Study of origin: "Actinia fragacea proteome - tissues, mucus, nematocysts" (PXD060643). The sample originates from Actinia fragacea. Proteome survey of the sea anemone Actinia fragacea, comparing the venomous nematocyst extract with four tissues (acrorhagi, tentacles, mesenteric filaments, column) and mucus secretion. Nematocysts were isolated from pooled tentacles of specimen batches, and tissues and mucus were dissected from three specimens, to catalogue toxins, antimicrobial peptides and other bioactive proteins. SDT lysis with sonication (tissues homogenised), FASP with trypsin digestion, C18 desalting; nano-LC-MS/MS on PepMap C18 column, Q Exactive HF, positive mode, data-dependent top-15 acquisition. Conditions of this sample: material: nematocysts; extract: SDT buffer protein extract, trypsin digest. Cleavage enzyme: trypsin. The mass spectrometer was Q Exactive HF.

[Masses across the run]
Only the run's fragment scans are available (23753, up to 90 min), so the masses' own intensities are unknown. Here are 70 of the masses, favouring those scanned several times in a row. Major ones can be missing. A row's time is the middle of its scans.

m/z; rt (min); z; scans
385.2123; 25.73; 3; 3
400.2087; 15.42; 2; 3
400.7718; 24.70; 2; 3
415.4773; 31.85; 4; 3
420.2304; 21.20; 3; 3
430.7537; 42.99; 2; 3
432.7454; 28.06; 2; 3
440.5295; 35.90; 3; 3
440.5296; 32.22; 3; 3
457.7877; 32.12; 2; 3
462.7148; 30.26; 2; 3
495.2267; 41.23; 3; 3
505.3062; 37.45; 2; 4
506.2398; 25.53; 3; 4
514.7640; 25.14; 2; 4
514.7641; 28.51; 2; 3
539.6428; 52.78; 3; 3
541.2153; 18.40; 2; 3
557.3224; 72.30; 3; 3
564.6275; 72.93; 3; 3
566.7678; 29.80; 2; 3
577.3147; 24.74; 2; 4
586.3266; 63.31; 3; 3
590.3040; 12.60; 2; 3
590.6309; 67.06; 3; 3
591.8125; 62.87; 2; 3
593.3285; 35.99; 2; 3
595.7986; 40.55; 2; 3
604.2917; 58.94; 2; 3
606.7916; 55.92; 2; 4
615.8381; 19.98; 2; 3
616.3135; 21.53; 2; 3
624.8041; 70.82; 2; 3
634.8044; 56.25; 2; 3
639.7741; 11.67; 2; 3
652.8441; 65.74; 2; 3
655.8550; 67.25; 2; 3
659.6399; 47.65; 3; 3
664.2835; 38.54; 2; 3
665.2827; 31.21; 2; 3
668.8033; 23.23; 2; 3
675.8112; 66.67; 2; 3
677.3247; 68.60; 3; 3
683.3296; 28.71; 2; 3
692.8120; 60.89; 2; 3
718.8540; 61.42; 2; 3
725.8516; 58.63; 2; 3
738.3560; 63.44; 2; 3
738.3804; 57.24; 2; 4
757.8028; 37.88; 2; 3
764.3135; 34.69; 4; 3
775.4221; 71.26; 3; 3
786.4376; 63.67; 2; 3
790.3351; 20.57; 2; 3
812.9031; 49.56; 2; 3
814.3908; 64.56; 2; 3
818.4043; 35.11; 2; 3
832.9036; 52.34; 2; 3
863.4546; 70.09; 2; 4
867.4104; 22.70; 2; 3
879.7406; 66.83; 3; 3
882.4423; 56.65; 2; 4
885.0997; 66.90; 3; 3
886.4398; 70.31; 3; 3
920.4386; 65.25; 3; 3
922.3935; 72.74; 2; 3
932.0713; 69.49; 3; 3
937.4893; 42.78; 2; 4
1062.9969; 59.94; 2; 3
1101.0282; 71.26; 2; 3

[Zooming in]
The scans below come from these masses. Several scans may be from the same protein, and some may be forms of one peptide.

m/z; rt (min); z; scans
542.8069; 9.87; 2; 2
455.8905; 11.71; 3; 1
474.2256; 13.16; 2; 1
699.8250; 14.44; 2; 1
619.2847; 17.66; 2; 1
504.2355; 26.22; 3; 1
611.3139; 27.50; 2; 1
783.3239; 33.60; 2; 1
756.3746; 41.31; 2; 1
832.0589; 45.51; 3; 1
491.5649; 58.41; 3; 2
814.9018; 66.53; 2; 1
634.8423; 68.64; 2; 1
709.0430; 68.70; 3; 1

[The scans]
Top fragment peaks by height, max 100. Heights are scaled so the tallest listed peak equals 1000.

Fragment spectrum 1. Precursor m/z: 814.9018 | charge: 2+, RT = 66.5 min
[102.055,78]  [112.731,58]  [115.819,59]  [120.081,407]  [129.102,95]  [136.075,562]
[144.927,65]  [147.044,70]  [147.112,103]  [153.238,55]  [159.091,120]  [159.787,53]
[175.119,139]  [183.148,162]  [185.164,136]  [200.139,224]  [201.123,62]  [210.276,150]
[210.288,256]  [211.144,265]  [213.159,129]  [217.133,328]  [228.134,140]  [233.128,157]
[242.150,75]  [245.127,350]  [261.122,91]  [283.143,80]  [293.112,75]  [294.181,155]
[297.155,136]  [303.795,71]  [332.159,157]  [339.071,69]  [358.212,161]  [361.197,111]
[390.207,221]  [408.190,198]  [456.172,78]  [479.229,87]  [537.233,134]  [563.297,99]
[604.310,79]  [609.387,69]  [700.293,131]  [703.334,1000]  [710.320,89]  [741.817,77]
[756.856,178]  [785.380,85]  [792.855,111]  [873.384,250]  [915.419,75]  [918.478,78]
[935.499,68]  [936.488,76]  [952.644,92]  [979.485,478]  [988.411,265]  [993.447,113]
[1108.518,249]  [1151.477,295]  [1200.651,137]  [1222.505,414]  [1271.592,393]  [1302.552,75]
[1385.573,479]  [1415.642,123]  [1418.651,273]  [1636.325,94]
Annotation: imm(E) 102.055 | imm(F) 120.081 | imm(Y) 136.075 | y1 175.119 | a2 183.148 | b2 211.144 | b3 358.212 | y3 390.207 | int(PFY) 408.190 | int(YEY) 456.172 | int(PFYE) 537.233 | int(PFYEY) 700.293 | y6 703.334 | y8 979.485 | y9 1108.518 | y10 1271.592 | y11 1418.651
Candidate peptides: {"LPFYEYLPTDTNR": 0.99}

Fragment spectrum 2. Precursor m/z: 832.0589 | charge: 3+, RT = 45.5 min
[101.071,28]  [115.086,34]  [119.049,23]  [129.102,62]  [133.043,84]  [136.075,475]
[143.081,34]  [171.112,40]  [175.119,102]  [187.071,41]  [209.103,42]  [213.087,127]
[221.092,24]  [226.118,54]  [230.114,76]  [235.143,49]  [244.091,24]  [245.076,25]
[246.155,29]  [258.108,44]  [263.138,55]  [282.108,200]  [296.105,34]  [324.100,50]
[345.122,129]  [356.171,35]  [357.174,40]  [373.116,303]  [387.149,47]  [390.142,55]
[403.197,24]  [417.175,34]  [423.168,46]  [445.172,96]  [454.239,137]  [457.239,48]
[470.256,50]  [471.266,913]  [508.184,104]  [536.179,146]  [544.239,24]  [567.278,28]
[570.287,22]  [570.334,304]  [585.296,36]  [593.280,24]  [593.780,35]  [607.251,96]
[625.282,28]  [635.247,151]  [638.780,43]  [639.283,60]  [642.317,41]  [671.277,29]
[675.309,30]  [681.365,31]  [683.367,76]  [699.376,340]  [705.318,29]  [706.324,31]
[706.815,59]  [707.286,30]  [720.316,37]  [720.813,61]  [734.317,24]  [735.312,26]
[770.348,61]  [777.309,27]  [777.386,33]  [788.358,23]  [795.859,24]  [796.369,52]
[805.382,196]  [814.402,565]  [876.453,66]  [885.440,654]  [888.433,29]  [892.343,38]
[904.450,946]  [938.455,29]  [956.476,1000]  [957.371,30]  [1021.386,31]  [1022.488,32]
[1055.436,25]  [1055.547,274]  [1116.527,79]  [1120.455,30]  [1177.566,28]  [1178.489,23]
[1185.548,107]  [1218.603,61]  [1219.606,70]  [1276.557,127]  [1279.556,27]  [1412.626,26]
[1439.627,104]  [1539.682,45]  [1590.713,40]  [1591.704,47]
Annotation: imm(Q) 101.071 | int(AA-CO) 115.086 | imm(C(cam)) 133.043 | imm(Y) 136.075 | int(AA) 143.081 | int(VA) 171.112 | y1 175.119 | int(AD) 187.071 | int(PD) 213.087 | int(GY) 221.092 | int(PQ) 226.118 | int(YV-CO) 235.143 | int(DQ) 244.091 | int(DE) 245.076 | y2 246.155 | int(AAD) 258.108 | int(YV) 263.138 | int(C[Carbamidomethyl]Y-CO) 296.105 | int(C[Carbamidomethyl]Y) 324.100 | int(VAAD) 357.174 | int(PDC[Carbamidomethyl]) 373.116 | int(AADE) 387.149 | b8++ 403.197 | int(C[Carbamidomethyl]YV) 423.168 | y4-NH3 454.239 | b5 457.239 | y4 471.266 | int(PDC[Carbamidomethyl]Y) 536.179 | y5 570.334 | b6 585.296 | int(PDC[Carbamidomethyl]YV) 635.247 | b12++ 638.780 | b12++ M+1 639.283 | b7 642.317 | y6-H2O 681.365 | y6 699.376 | b13++ 720.316 | b13++ M+1 720.813 | a8 777.386 | b8-NH3 788.358 | y14++ 795.859 | b8 805.382 | y7 814.402 | a9 876.453 | y8 885.440 | b9 904.450 | y9 956.476 | y10 1055.547 | b11 1116.527 | y11 1218.603 | y11 M+1 1219.606 | b12 1276.557 | b13 1439.627 | y14 1590.713 | b15-H2O 1591.704
Candidate peptides: {"KAAADQGYVPDC[Carbamidomethyl]YVAADEVPQAR": 0.99}

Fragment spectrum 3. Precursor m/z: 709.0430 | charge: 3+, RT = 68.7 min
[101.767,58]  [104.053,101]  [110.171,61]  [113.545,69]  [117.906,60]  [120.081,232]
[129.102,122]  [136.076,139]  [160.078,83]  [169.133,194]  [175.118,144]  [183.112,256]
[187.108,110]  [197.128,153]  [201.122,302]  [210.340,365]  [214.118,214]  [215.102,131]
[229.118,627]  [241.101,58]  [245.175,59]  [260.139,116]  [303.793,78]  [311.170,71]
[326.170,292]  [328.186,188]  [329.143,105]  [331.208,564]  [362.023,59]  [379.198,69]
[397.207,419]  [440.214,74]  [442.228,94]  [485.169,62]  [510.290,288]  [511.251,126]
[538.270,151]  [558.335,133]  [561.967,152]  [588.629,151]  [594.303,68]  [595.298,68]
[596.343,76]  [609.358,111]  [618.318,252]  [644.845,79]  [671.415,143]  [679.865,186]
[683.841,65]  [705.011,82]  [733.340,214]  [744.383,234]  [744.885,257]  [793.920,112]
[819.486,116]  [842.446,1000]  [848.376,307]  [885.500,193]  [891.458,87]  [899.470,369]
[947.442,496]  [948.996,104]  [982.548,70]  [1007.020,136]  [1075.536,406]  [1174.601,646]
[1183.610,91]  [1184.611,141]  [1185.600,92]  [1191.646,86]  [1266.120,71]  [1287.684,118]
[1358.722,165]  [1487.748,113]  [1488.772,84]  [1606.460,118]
Annotation: int(PV-CO) 169.133 | y1 175.118 | int(DV-CO) 187.108 | int(PV) 197.128 | a2 201.122 | int(VN) 214.118 | int(DV) 215.102 | b2 229.118 | int(VNP) 311.170 | int(PVE) 326.170 | b3 328.186 | int(DVN) 329.143 | y3 331.208 | int(PVEA) 397.207 | int(NPVE) 440.214 | b4 442.228 | int(PVEAI) 510.290 | y10++ 538.270 | int(PVEAIV) 609.358 | y6 618.318 | y13++ 679.865 | y7 733.340 | y14++ 744.383 | y14++ M+1 744.885 | y15++ 793.920 | y16++ 842.446 | y8 848.376 | y17++ 899.470 | y9 947.442 | y18++ 948.996 | y10 1075.536 | y11 1174.601 | y12 1287.684 | y13 1358.722
Candidate peptides: {"LDVNPVEAIVKVDDTADGVR": 0.99}

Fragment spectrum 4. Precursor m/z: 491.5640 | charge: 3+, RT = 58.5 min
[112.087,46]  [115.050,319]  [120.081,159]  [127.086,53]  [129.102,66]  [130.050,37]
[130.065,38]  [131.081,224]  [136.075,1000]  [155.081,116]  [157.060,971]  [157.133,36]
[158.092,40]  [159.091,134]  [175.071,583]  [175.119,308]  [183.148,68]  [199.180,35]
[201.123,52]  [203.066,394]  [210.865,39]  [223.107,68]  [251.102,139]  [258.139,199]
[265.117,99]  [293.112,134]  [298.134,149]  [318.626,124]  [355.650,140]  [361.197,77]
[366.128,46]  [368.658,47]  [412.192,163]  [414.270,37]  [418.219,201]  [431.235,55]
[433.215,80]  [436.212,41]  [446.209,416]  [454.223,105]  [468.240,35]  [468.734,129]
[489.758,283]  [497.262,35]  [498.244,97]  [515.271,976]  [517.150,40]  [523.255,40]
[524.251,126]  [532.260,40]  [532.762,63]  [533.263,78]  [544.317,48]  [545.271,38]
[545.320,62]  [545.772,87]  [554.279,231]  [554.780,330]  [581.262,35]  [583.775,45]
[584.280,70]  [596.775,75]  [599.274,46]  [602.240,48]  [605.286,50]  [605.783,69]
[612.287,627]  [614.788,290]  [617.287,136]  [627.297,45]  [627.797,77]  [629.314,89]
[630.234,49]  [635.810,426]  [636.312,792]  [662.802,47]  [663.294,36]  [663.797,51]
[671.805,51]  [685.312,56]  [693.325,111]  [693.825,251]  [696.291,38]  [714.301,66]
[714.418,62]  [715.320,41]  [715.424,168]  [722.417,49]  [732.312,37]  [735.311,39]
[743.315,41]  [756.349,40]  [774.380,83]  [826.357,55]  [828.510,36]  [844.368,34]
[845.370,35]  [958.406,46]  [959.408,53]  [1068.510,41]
Annotation: -
Candidate peptides: not identified

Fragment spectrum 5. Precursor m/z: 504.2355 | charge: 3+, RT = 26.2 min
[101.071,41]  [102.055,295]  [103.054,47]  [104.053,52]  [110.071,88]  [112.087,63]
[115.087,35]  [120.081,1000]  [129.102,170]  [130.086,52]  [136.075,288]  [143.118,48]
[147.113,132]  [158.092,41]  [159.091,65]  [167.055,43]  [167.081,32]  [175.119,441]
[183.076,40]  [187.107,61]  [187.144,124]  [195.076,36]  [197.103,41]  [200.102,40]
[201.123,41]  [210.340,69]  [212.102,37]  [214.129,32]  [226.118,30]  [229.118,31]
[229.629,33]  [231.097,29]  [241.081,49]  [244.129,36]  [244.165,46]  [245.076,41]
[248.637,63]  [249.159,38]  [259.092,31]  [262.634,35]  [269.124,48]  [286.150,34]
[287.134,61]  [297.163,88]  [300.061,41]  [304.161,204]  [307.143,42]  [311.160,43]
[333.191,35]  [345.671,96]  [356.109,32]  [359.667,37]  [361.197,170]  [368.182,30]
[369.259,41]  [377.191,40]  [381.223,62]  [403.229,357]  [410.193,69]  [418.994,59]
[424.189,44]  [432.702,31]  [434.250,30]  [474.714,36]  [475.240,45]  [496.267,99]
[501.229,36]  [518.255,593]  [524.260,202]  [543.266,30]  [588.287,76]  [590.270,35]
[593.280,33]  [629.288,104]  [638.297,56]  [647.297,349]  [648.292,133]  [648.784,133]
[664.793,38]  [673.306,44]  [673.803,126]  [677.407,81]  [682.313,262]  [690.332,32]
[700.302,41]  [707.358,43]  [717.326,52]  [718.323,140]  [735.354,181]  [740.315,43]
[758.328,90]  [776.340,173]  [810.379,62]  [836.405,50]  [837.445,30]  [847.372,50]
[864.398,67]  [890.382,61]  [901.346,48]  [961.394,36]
Annotation: imm(E) 102.055 | imm(R-NH3) 112.087 | imm(F) 120.081 | imm(Y) 136.075 | y1-NH3 158.092 | y1 175.119 | int(VE-CO) 201.123 | int(PN) 212.102 | int(GR) 214.129 | int(VE) 229.118 | int(EE-CO) 231.097 | int(EE-H2O) 241.081 | int(ED) 245.076 | int(EE) 259.092 | b4++ 262.634 | y2-H2O 286.150 | y2-NH3 287.134 | y2 304.161 | b5++ 311.160 | b6-NH3++ 359.667 | b3 361.197 | b6++ 368.182 | int(GRY) 377.191 | y3 403.229 | b7-NH3++ 424.189 | b7++ 432.702 | a4 496.267 | y4-NH3 501.229 | y4 518.255 | b4 524.260 | y5-H2O 629.288 | y5 647.297 | y11-H2O++ 673.306 | y11-NH3++ 673.803 | y11++ 682.313 | a6 707.358 | b6-NH3 718.323 | b6 735.354 | y6-H2O 758.328 | y6 776.340 | a7 836.405 | b7-NH3 847.372 | b7 864.398 | y7 890.382
Candidate peptides: {"FGRYPNEEDVER": 0.99}

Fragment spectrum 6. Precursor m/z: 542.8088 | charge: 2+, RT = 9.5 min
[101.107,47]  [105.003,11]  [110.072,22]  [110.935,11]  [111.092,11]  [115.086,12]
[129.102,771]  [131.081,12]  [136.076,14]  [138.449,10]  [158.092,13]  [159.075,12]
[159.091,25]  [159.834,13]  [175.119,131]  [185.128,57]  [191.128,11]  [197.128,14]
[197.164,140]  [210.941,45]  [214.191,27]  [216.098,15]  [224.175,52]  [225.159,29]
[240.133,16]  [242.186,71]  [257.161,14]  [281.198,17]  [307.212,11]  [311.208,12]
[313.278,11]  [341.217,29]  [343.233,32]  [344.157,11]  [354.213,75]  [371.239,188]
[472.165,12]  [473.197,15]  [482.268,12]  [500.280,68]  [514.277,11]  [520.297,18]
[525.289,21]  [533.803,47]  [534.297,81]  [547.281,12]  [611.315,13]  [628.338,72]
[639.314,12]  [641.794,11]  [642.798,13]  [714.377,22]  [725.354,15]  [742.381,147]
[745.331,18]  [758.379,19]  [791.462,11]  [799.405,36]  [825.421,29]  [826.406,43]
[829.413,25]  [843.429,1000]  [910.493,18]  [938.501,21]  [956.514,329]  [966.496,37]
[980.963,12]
Annotation: a1 101.107 | y1-NH3 158.092 | y1 175.119 | int(PV) 197.128 | a2 214.191 | int(TN) 216.098 | b2-H2O 224.175 | b2-NH3 225.159 | b2 242.186 | y2-NH3 257.161 | b3 343.233 | int(TNQ) 344.157 | y3-NH3 354.213 | y3 371.239 | int(TNQE) 473.197 | y4-H2O 482.268 | y4 500.280 | p-H2O++ 533.803 | p-NH3++ 534.297 | y5-NH3 611.315 | y5 628.338 | b6 714.377 | y6-NH3 725.354 | y6 742.381 | y7-H2O 825.421 | y7-NH3 826.406 | y7 843.429 | b8 910.493 | y8-H2O 938.501 | y8 956.514
Candidate peptides: {"KITNQEPVR": 0.99}

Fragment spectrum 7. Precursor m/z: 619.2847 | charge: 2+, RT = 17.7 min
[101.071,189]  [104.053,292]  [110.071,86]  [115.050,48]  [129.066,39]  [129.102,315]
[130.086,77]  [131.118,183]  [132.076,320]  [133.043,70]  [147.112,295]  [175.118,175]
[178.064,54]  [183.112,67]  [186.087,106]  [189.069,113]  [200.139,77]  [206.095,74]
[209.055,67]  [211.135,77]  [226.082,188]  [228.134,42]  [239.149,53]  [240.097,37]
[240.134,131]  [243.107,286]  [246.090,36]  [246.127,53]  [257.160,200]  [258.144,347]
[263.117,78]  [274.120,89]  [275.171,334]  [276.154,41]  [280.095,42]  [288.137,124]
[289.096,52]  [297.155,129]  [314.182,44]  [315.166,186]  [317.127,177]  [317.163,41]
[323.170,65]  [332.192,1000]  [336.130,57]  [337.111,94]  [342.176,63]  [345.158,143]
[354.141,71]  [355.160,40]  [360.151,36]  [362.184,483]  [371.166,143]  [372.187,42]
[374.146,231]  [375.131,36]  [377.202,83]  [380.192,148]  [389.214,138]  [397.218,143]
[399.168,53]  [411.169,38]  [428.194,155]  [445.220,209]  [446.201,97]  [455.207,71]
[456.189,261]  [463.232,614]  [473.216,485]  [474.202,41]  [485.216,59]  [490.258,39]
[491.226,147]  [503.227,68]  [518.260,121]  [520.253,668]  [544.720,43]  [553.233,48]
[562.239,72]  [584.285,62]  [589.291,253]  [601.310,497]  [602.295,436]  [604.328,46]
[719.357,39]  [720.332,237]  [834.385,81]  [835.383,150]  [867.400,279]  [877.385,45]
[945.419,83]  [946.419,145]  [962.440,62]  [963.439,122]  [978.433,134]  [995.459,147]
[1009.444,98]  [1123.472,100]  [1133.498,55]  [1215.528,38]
Annotation: imm(Q) 101.071 | imm(M) 104.053 | y1-H2O 129.102 | y1-NH3 130.086 | y1 147.112 | b2-NH3 226.082 | b2 243.107 | y2-H2O 257.160 | y2-NH3 258.144 | y2 275.171 | b3-NH3 354.141 | b3 371.166 | y3-NH3 372.187 | y3 389.214 | y4 518.260 | y5 589.291 | y6 720.332 | y7 867.400 | y8-NH3 978.433 | y8 995.459
Candidate peptides: {"NQQFMAENQK": 0.99}

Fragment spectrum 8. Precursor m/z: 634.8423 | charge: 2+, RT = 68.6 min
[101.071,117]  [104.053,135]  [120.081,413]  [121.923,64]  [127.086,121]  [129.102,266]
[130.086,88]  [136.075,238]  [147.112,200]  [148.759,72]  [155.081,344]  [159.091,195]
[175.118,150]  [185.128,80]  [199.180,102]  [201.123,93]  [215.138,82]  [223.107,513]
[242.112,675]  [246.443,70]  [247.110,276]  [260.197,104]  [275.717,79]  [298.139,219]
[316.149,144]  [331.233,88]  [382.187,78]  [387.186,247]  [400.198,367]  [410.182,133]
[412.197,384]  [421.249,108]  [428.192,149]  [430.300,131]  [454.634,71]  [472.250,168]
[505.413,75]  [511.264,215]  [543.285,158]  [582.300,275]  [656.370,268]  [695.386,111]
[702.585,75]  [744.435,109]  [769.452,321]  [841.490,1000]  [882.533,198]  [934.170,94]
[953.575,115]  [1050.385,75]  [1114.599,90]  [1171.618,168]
Annotation: imm(Q) 101.071 | a2 127.086 | y1-H2O 129.102 | y1-NH3 130.086 | y1 147.112 | b2 155.081 | imm(W) 159.091 | b3 242.112 | y2 260.197 | y3 331.233 | a4 400.198 | b4-H2O 410.182 | int(PWQ) 412.197 | y7++ 421.249 | b4 428.192 | y4 430.300 | int(PWQV) 511.264 | int(PWQVA) 582.300 | int(PWQVAI) 695.386 | y6 744.435 | y7 841.490 | y9 1114.599 | y10 1171.618
Candidate peptides: {"PGSWPWQVAIK": 0.99}

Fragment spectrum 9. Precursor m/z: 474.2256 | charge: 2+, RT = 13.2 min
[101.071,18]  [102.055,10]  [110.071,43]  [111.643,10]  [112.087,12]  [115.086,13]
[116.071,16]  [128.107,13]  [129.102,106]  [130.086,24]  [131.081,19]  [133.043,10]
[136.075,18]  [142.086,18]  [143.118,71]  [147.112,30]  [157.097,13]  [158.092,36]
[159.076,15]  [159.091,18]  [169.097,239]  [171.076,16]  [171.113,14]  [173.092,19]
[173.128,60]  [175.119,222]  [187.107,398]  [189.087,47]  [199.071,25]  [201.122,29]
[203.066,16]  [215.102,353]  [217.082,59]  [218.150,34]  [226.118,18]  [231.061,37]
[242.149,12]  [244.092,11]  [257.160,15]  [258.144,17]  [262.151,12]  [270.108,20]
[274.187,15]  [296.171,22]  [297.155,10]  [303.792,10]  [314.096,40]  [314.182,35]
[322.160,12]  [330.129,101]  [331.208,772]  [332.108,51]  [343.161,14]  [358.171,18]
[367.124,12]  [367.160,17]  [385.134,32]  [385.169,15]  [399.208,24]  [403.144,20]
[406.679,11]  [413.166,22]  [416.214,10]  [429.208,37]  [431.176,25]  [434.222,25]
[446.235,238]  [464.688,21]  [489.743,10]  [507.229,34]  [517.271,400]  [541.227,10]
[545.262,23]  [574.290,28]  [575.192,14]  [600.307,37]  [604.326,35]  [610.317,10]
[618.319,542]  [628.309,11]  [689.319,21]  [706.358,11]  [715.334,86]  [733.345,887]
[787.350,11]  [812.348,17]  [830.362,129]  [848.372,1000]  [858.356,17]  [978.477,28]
Compared with scan 3, the neutral mass is about 1177.67 Da lighter. Shared peaks include scan 3's y1, y3, y6, y7 and y8.
Annotation: imm(R-NH3) 112.087 | int(GV-CO) 129.102 | int(GV) 157.097 | y1-NH3 158.092 | int(TA) 173.092 | y1 175.119 | a2 187.107 | int(DT-CO) 189.087 | int(DT-H2O) 199.071 | int(DD-CO) 203.066 | b2 215.102 | int(DT) 217.082 | int(DD) 231.061 | int(ADG) 244.092 | y2-NH3 257.160 | y2 274.187 | int(DDT-H2O) 314.096 | y3-NH3 314.182 | b3 330.129 | y3 331.208 | int(DDT) 332.108 | int(ADGV) 343.161 | y7-H2O++ 358.171 | int(DDTA) 403.144 | b4-H2O 413.166 | y4-NH3 429.208 | b4 431.176 | y4 446.235 | y5 517.271 | y6-H2O 600.307 | y6 618.319 | y7-H2O 715.334 | y7 733.345 | y8-H2O 830.362 | y8 848.372
Candidate peptides: {"VDDTADGVR": 0.99}

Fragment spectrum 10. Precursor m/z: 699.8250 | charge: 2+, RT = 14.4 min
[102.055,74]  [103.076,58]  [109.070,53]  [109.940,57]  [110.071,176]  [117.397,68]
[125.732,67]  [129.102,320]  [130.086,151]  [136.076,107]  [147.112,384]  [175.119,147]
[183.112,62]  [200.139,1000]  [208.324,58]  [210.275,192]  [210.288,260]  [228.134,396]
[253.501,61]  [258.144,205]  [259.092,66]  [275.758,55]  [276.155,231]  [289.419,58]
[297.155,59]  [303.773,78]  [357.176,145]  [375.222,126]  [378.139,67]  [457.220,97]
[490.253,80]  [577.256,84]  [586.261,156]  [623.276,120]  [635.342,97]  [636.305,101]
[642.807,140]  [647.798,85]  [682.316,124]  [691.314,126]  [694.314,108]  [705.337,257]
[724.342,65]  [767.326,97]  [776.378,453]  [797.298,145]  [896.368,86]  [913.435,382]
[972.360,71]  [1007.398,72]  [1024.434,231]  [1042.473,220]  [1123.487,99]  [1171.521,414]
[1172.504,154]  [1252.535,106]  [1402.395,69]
Annotation: imm(E) 102.055 | imm(H) 110.071 | y1-H2O 129.102 | y1-NH3 130.086 | y1 147.112 | a2 200.139 | b2 228.134 | y2-H2O 258.144 | int(EE) 259.092 | y2 276.155 | b3 357.176 | y3 375.222 | y8++ 457.220 | y4 490.253 | y10-H2O++ 577.256 | y10++ 586.261 | b5 623.276 | y11++ 642.807 | p-NH3++ 691.314 | b6 694.314 | y6 705.337 | y7 776.378 | y8 913.435 | b9-NH3 1007.398 | b9 1024.434 | y9 1042.473 | b10 1123.487 | y10 1171.521 | b11 1252.535
Candidate peptides: {"NIEEHASQDVEK": 0.90}

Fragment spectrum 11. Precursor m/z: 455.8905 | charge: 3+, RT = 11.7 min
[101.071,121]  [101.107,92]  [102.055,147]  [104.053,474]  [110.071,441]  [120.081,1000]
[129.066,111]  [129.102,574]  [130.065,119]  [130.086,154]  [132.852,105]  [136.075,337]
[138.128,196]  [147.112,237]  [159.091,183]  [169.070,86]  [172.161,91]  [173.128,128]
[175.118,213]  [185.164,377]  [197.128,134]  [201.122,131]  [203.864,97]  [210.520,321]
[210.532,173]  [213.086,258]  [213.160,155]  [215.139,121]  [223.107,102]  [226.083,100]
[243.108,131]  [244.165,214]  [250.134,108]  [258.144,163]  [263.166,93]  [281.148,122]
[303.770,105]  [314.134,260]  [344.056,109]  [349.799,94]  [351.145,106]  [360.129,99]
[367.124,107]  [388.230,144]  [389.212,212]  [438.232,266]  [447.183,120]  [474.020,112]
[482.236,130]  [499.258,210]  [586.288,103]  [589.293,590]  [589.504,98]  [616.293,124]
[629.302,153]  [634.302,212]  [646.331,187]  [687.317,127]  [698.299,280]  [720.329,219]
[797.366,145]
Compared with scan 7, this peptide measures about 128.09 Da heavier. Recurring here: that scan's y1, y3, y5 and y6. Moved by the same mass: that scan's b3 to 499.258 (b4 here).
Annotation: imm(Q) 101.071 | a1 101.107 | imm(E) 102.055 | imm(M) 104.053 | imm(F) 120.081 | y1-H2O 129.102 | y1-NH3 130.086 | y1 147.112 | b4++ 250.134 | y2-NH3 258.144 | y3 389.212 | b4-NH3 482.236 | b4 499.258 | y5 589.293 | b5-NH3 629.302 | b5 646.331 | y6 720.329
Candidate peptides: {"KNQQFMAENQK": 0.99}

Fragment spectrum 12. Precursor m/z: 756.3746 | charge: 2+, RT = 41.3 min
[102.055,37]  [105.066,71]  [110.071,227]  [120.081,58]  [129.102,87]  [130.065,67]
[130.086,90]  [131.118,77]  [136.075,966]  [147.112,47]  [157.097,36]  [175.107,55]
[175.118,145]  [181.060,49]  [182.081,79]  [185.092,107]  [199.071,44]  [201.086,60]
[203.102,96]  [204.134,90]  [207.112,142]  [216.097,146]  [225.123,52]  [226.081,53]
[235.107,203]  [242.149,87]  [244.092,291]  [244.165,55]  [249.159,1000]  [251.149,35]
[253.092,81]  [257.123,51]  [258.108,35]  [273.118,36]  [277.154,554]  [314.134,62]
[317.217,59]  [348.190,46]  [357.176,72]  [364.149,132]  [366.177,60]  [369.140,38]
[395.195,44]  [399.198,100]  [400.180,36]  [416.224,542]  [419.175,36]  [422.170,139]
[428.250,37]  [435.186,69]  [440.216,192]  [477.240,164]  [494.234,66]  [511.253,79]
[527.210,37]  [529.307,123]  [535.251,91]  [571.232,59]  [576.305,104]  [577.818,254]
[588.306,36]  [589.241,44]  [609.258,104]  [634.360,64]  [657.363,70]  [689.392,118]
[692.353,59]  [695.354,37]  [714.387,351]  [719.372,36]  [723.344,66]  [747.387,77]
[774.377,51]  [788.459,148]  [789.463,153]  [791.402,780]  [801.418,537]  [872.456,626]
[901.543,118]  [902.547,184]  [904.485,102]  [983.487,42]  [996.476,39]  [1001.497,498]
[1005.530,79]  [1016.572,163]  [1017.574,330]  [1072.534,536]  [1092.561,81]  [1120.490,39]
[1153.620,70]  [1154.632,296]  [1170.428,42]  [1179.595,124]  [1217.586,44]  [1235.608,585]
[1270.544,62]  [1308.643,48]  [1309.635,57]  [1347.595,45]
Annotation: imm(E) 102.055 | imm(Y) 136.075 | y1 175.118 | int(AE) 201.086 | int(YA-CO) 207.112 | int(ASG) 216.097 | int(YA) 235.107 | int(QI) 242.149 | a2 249.159 | int(SGQ) 273.118 | b2 277.154 | int(IYA) 348.190 | int(YAE) 364.149 | y4-NH3 399.198 | y4 416.224 | int(YAEA) 435.186 | b3 440.216 | b4 511.253 | y5 529.307 | y6 657.363 | y7 714.387 | y8 801.418 | y9 872.456 | y10-H2O 983.487 | y10 1001.497 | y11 1072.534 | y12-H2O 1217.586 | y12 1235.608
Candidate peptides: {"YIYAEASGQIPGSR": 0.99}
Another precursor seems to contribute: NEIHDIVLVGGSTR/2 at m/z 755.40, with b2 244.092 | b3 357.176 | y5 477.240 | b4 494.234 | y6 576.305 | b5 609.258 | y7 689.392 | y8 788.459 | y9 901.543 | y10 1016.572

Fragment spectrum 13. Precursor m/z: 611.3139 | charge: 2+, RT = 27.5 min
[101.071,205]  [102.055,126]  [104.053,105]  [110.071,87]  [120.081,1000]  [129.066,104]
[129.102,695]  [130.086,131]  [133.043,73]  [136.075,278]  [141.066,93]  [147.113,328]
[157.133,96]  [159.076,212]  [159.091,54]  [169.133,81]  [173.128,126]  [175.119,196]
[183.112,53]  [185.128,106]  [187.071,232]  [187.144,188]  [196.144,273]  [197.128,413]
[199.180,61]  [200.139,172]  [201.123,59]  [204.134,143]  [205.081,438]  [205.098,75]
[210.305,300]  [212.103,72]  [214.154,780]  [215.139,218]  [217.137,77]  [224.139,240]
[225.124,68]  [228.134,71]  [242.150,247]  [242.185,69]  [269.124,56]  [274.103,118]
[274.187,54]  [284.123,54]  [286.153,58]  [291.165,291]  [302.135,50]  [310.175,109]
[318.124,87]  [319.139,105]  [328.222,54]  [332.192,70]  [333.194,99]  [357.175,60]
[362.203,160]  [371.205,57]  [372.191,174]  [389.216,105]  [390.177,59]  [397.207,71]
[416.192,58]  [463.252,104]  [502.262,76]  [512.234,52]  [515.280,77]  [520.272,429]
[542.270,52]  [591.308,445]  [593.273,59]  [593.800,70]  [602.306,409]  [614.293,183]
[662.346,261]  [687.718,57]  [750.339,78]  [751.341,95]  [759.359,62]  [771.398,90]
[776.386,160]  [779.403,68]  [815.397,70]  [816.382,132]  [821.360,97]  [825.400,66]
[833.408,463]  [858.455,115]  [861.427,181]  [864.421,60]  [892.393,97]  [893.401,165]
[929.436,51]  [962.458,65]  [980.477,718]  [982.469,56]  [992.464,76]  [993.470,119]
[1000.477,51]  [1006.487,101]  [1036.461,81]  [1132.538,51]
Annotation: a1 101.071 | imm(F) 120.081 | int(AG) 129.066 | y1-H2O 129.102 | y1-NH3 130.086 | int(GT-H2O) 141.066 | y1 147.113 | int(GT) 159.076 | y2 204.134 | int(FG) 205.098 | a2 214.154 | b2-H2O 224.139 | b2-NH3 225.124 | b2 242.150 | y3 291.165 | int(FGN) 319.139 | y4 362.203 | b3-H2O 371.205 | b3-NH3 372.191 | b3 389.216 | int(FGNA) 390.177 | y5 463.252 | y6-H2O 502.262 | y6 520.272 | b5-H2O 542.270 | y7 591.308 | p-H2O++ 602.306 | b6-NH3 614.293 | y8 662.346 | y9-NH3 759.359 | y9 776.386 | y10-H2O 815.397 | y10-NH3 816.382 | y10 833.408 | y11-H2O 962.458 | y11 980.477 | b11-H2O 1000.477
Candidate peptides: {"QLFGNAAGTASGK": 0.99}

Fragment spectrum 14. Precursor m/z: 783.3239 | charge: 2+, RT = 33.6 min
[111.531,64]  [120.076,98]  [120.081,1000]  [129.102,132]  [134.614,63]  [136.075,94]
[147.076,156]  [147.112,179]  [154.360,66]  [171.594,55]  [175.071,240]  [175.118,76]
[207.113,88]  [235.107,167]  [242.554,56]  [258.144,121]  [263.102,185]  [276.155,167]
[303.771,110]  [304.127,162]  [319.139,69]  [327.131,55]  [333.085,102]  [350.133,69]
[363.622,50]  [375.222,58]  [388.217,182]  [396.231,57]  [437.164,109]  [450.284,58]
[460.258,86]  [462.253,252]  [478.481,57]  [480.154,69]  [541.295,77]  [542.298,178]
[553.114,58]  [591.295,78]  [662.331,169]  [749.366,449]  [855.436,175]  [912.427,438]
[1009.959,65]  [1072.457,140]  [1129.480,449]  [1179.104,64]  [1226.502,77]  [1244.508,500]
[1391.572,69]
Annotation: imm(F) 120.081 | y1-H2O 129.102 | imm(Y) 136.075 | a2 147.076 | y1 147.112 | b2 175.071 | int(SF-CO) 207.113 | int(SF) 235.107 | y2-H2O 258.144 | int(FD) 263.102 | y2 276.155 | b3-H2O 304.127 | int(DGC[Carbamidomethyl]) 333.085 | int(SFD) 350.133 | y3 375.222 | b4 437.164 | y4 462.253 | int(FDGC[Carbamidomethyl]) 480.154 | y5 591.295 | y6 662.331 | y7 749.366 | y8 912.427 | y9 1072.457 | y10 1129.480 | y11-H2O 1226.502 | y11 1244.508 | y12 1391.572
Candidate peptides: {"SSFDGC[Carbamidomethyl]YSAESVEK": 0.99}

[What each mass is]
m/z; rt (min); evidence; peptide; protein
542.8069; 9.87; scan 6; KITNQEPVR; Uncharacterized protein LOC116289900 (A0A6P8HAR1)
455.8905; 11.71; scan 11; KNQQFMAENQK; Plasminogen receptor (KT)-like (A0A6P8IP17)
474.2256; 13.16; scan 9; VDDTADGVR; Uncharacterized protein LOC116289900 (A0A6P8HAR1)
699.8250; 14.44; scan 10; NIEEHASQDVEK; Ras-related protein Rab-8A-like (A0A6P8IGA4)
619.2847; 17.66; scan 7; NQQFMAENQK; Plasminogen receptor (KT)-like (A0A6P8IP17)
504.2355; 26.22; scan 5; FGRYPNEEDVER; Uncharacterized protein LOC116289900 (A0A6P8HAR1)
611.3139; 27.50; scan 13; QLFGNAAGTASGK; Cytochrome P450 monooxygenase aclC-like (A0A6P8IG09)
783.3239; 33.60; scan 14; SSFDGC[Carbamidomethyl]YSAESVEK; Cytochrome P450 monooxygenase aclC-like (A0A6P8IG09)
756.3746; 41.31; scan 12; YIYAEASGQIPGSR; Plasminogen-like (A0A6P8ING9)
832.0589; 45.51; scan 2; KAAADQGYVPDC[Carbamidomethyl]YVAADEVPQAR; Uncharacterized protein LOC116289900 (A0A6P8HAR1)
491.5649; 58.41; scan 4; unknown; -
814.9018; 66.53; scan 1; LPFYEYLPTDTNR; Cytochrome P450 monooxygenase aclC-like (A0A6P8IG09)
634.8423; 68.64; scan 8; PGSWPWQVAIK; Plasminogen-like (A0A6P8ING9)
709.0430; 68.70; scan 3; LDVNPVEAIVKVDDTADGVR; Uncharacterized protein LOC116289900 (A0A6P8HAR1)

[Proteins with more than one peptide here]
- Scans 1, 13 and 14: 3 peptides of Cytochrome P450 monooxygenase aclC-like (LOC116300856, A0A6P8IG09, Actinia tenebrosa). These scans cover residues 107-119, 126-139 and 215-227 of its 482 residues.
- Scans 2, 3, 5, 6 and 9: 5 peptides of Uncharacterized protein LOC116289900 (LOC116289900, A0A6P8HAR1, Actinia tenebrosa). These scans cover residues 123-131, 138-149, 203-225 and 238-257 of its 334 residues.
- Scans 7 and 11: 2 peptides of Plasminogen receptor (KT)-like (LOC116303395, A0A6P8IP17, Actinia tenebrosa). These scans cover residues 15-25 of its 146 residues.
- Scans 8 and 12: 2 peptides of Plasminogen-like (LOC116303098, A0A6P8ING9, Actinia tenebrosa). These scans cover residues 99-112 and 261-271 of its 497 residues.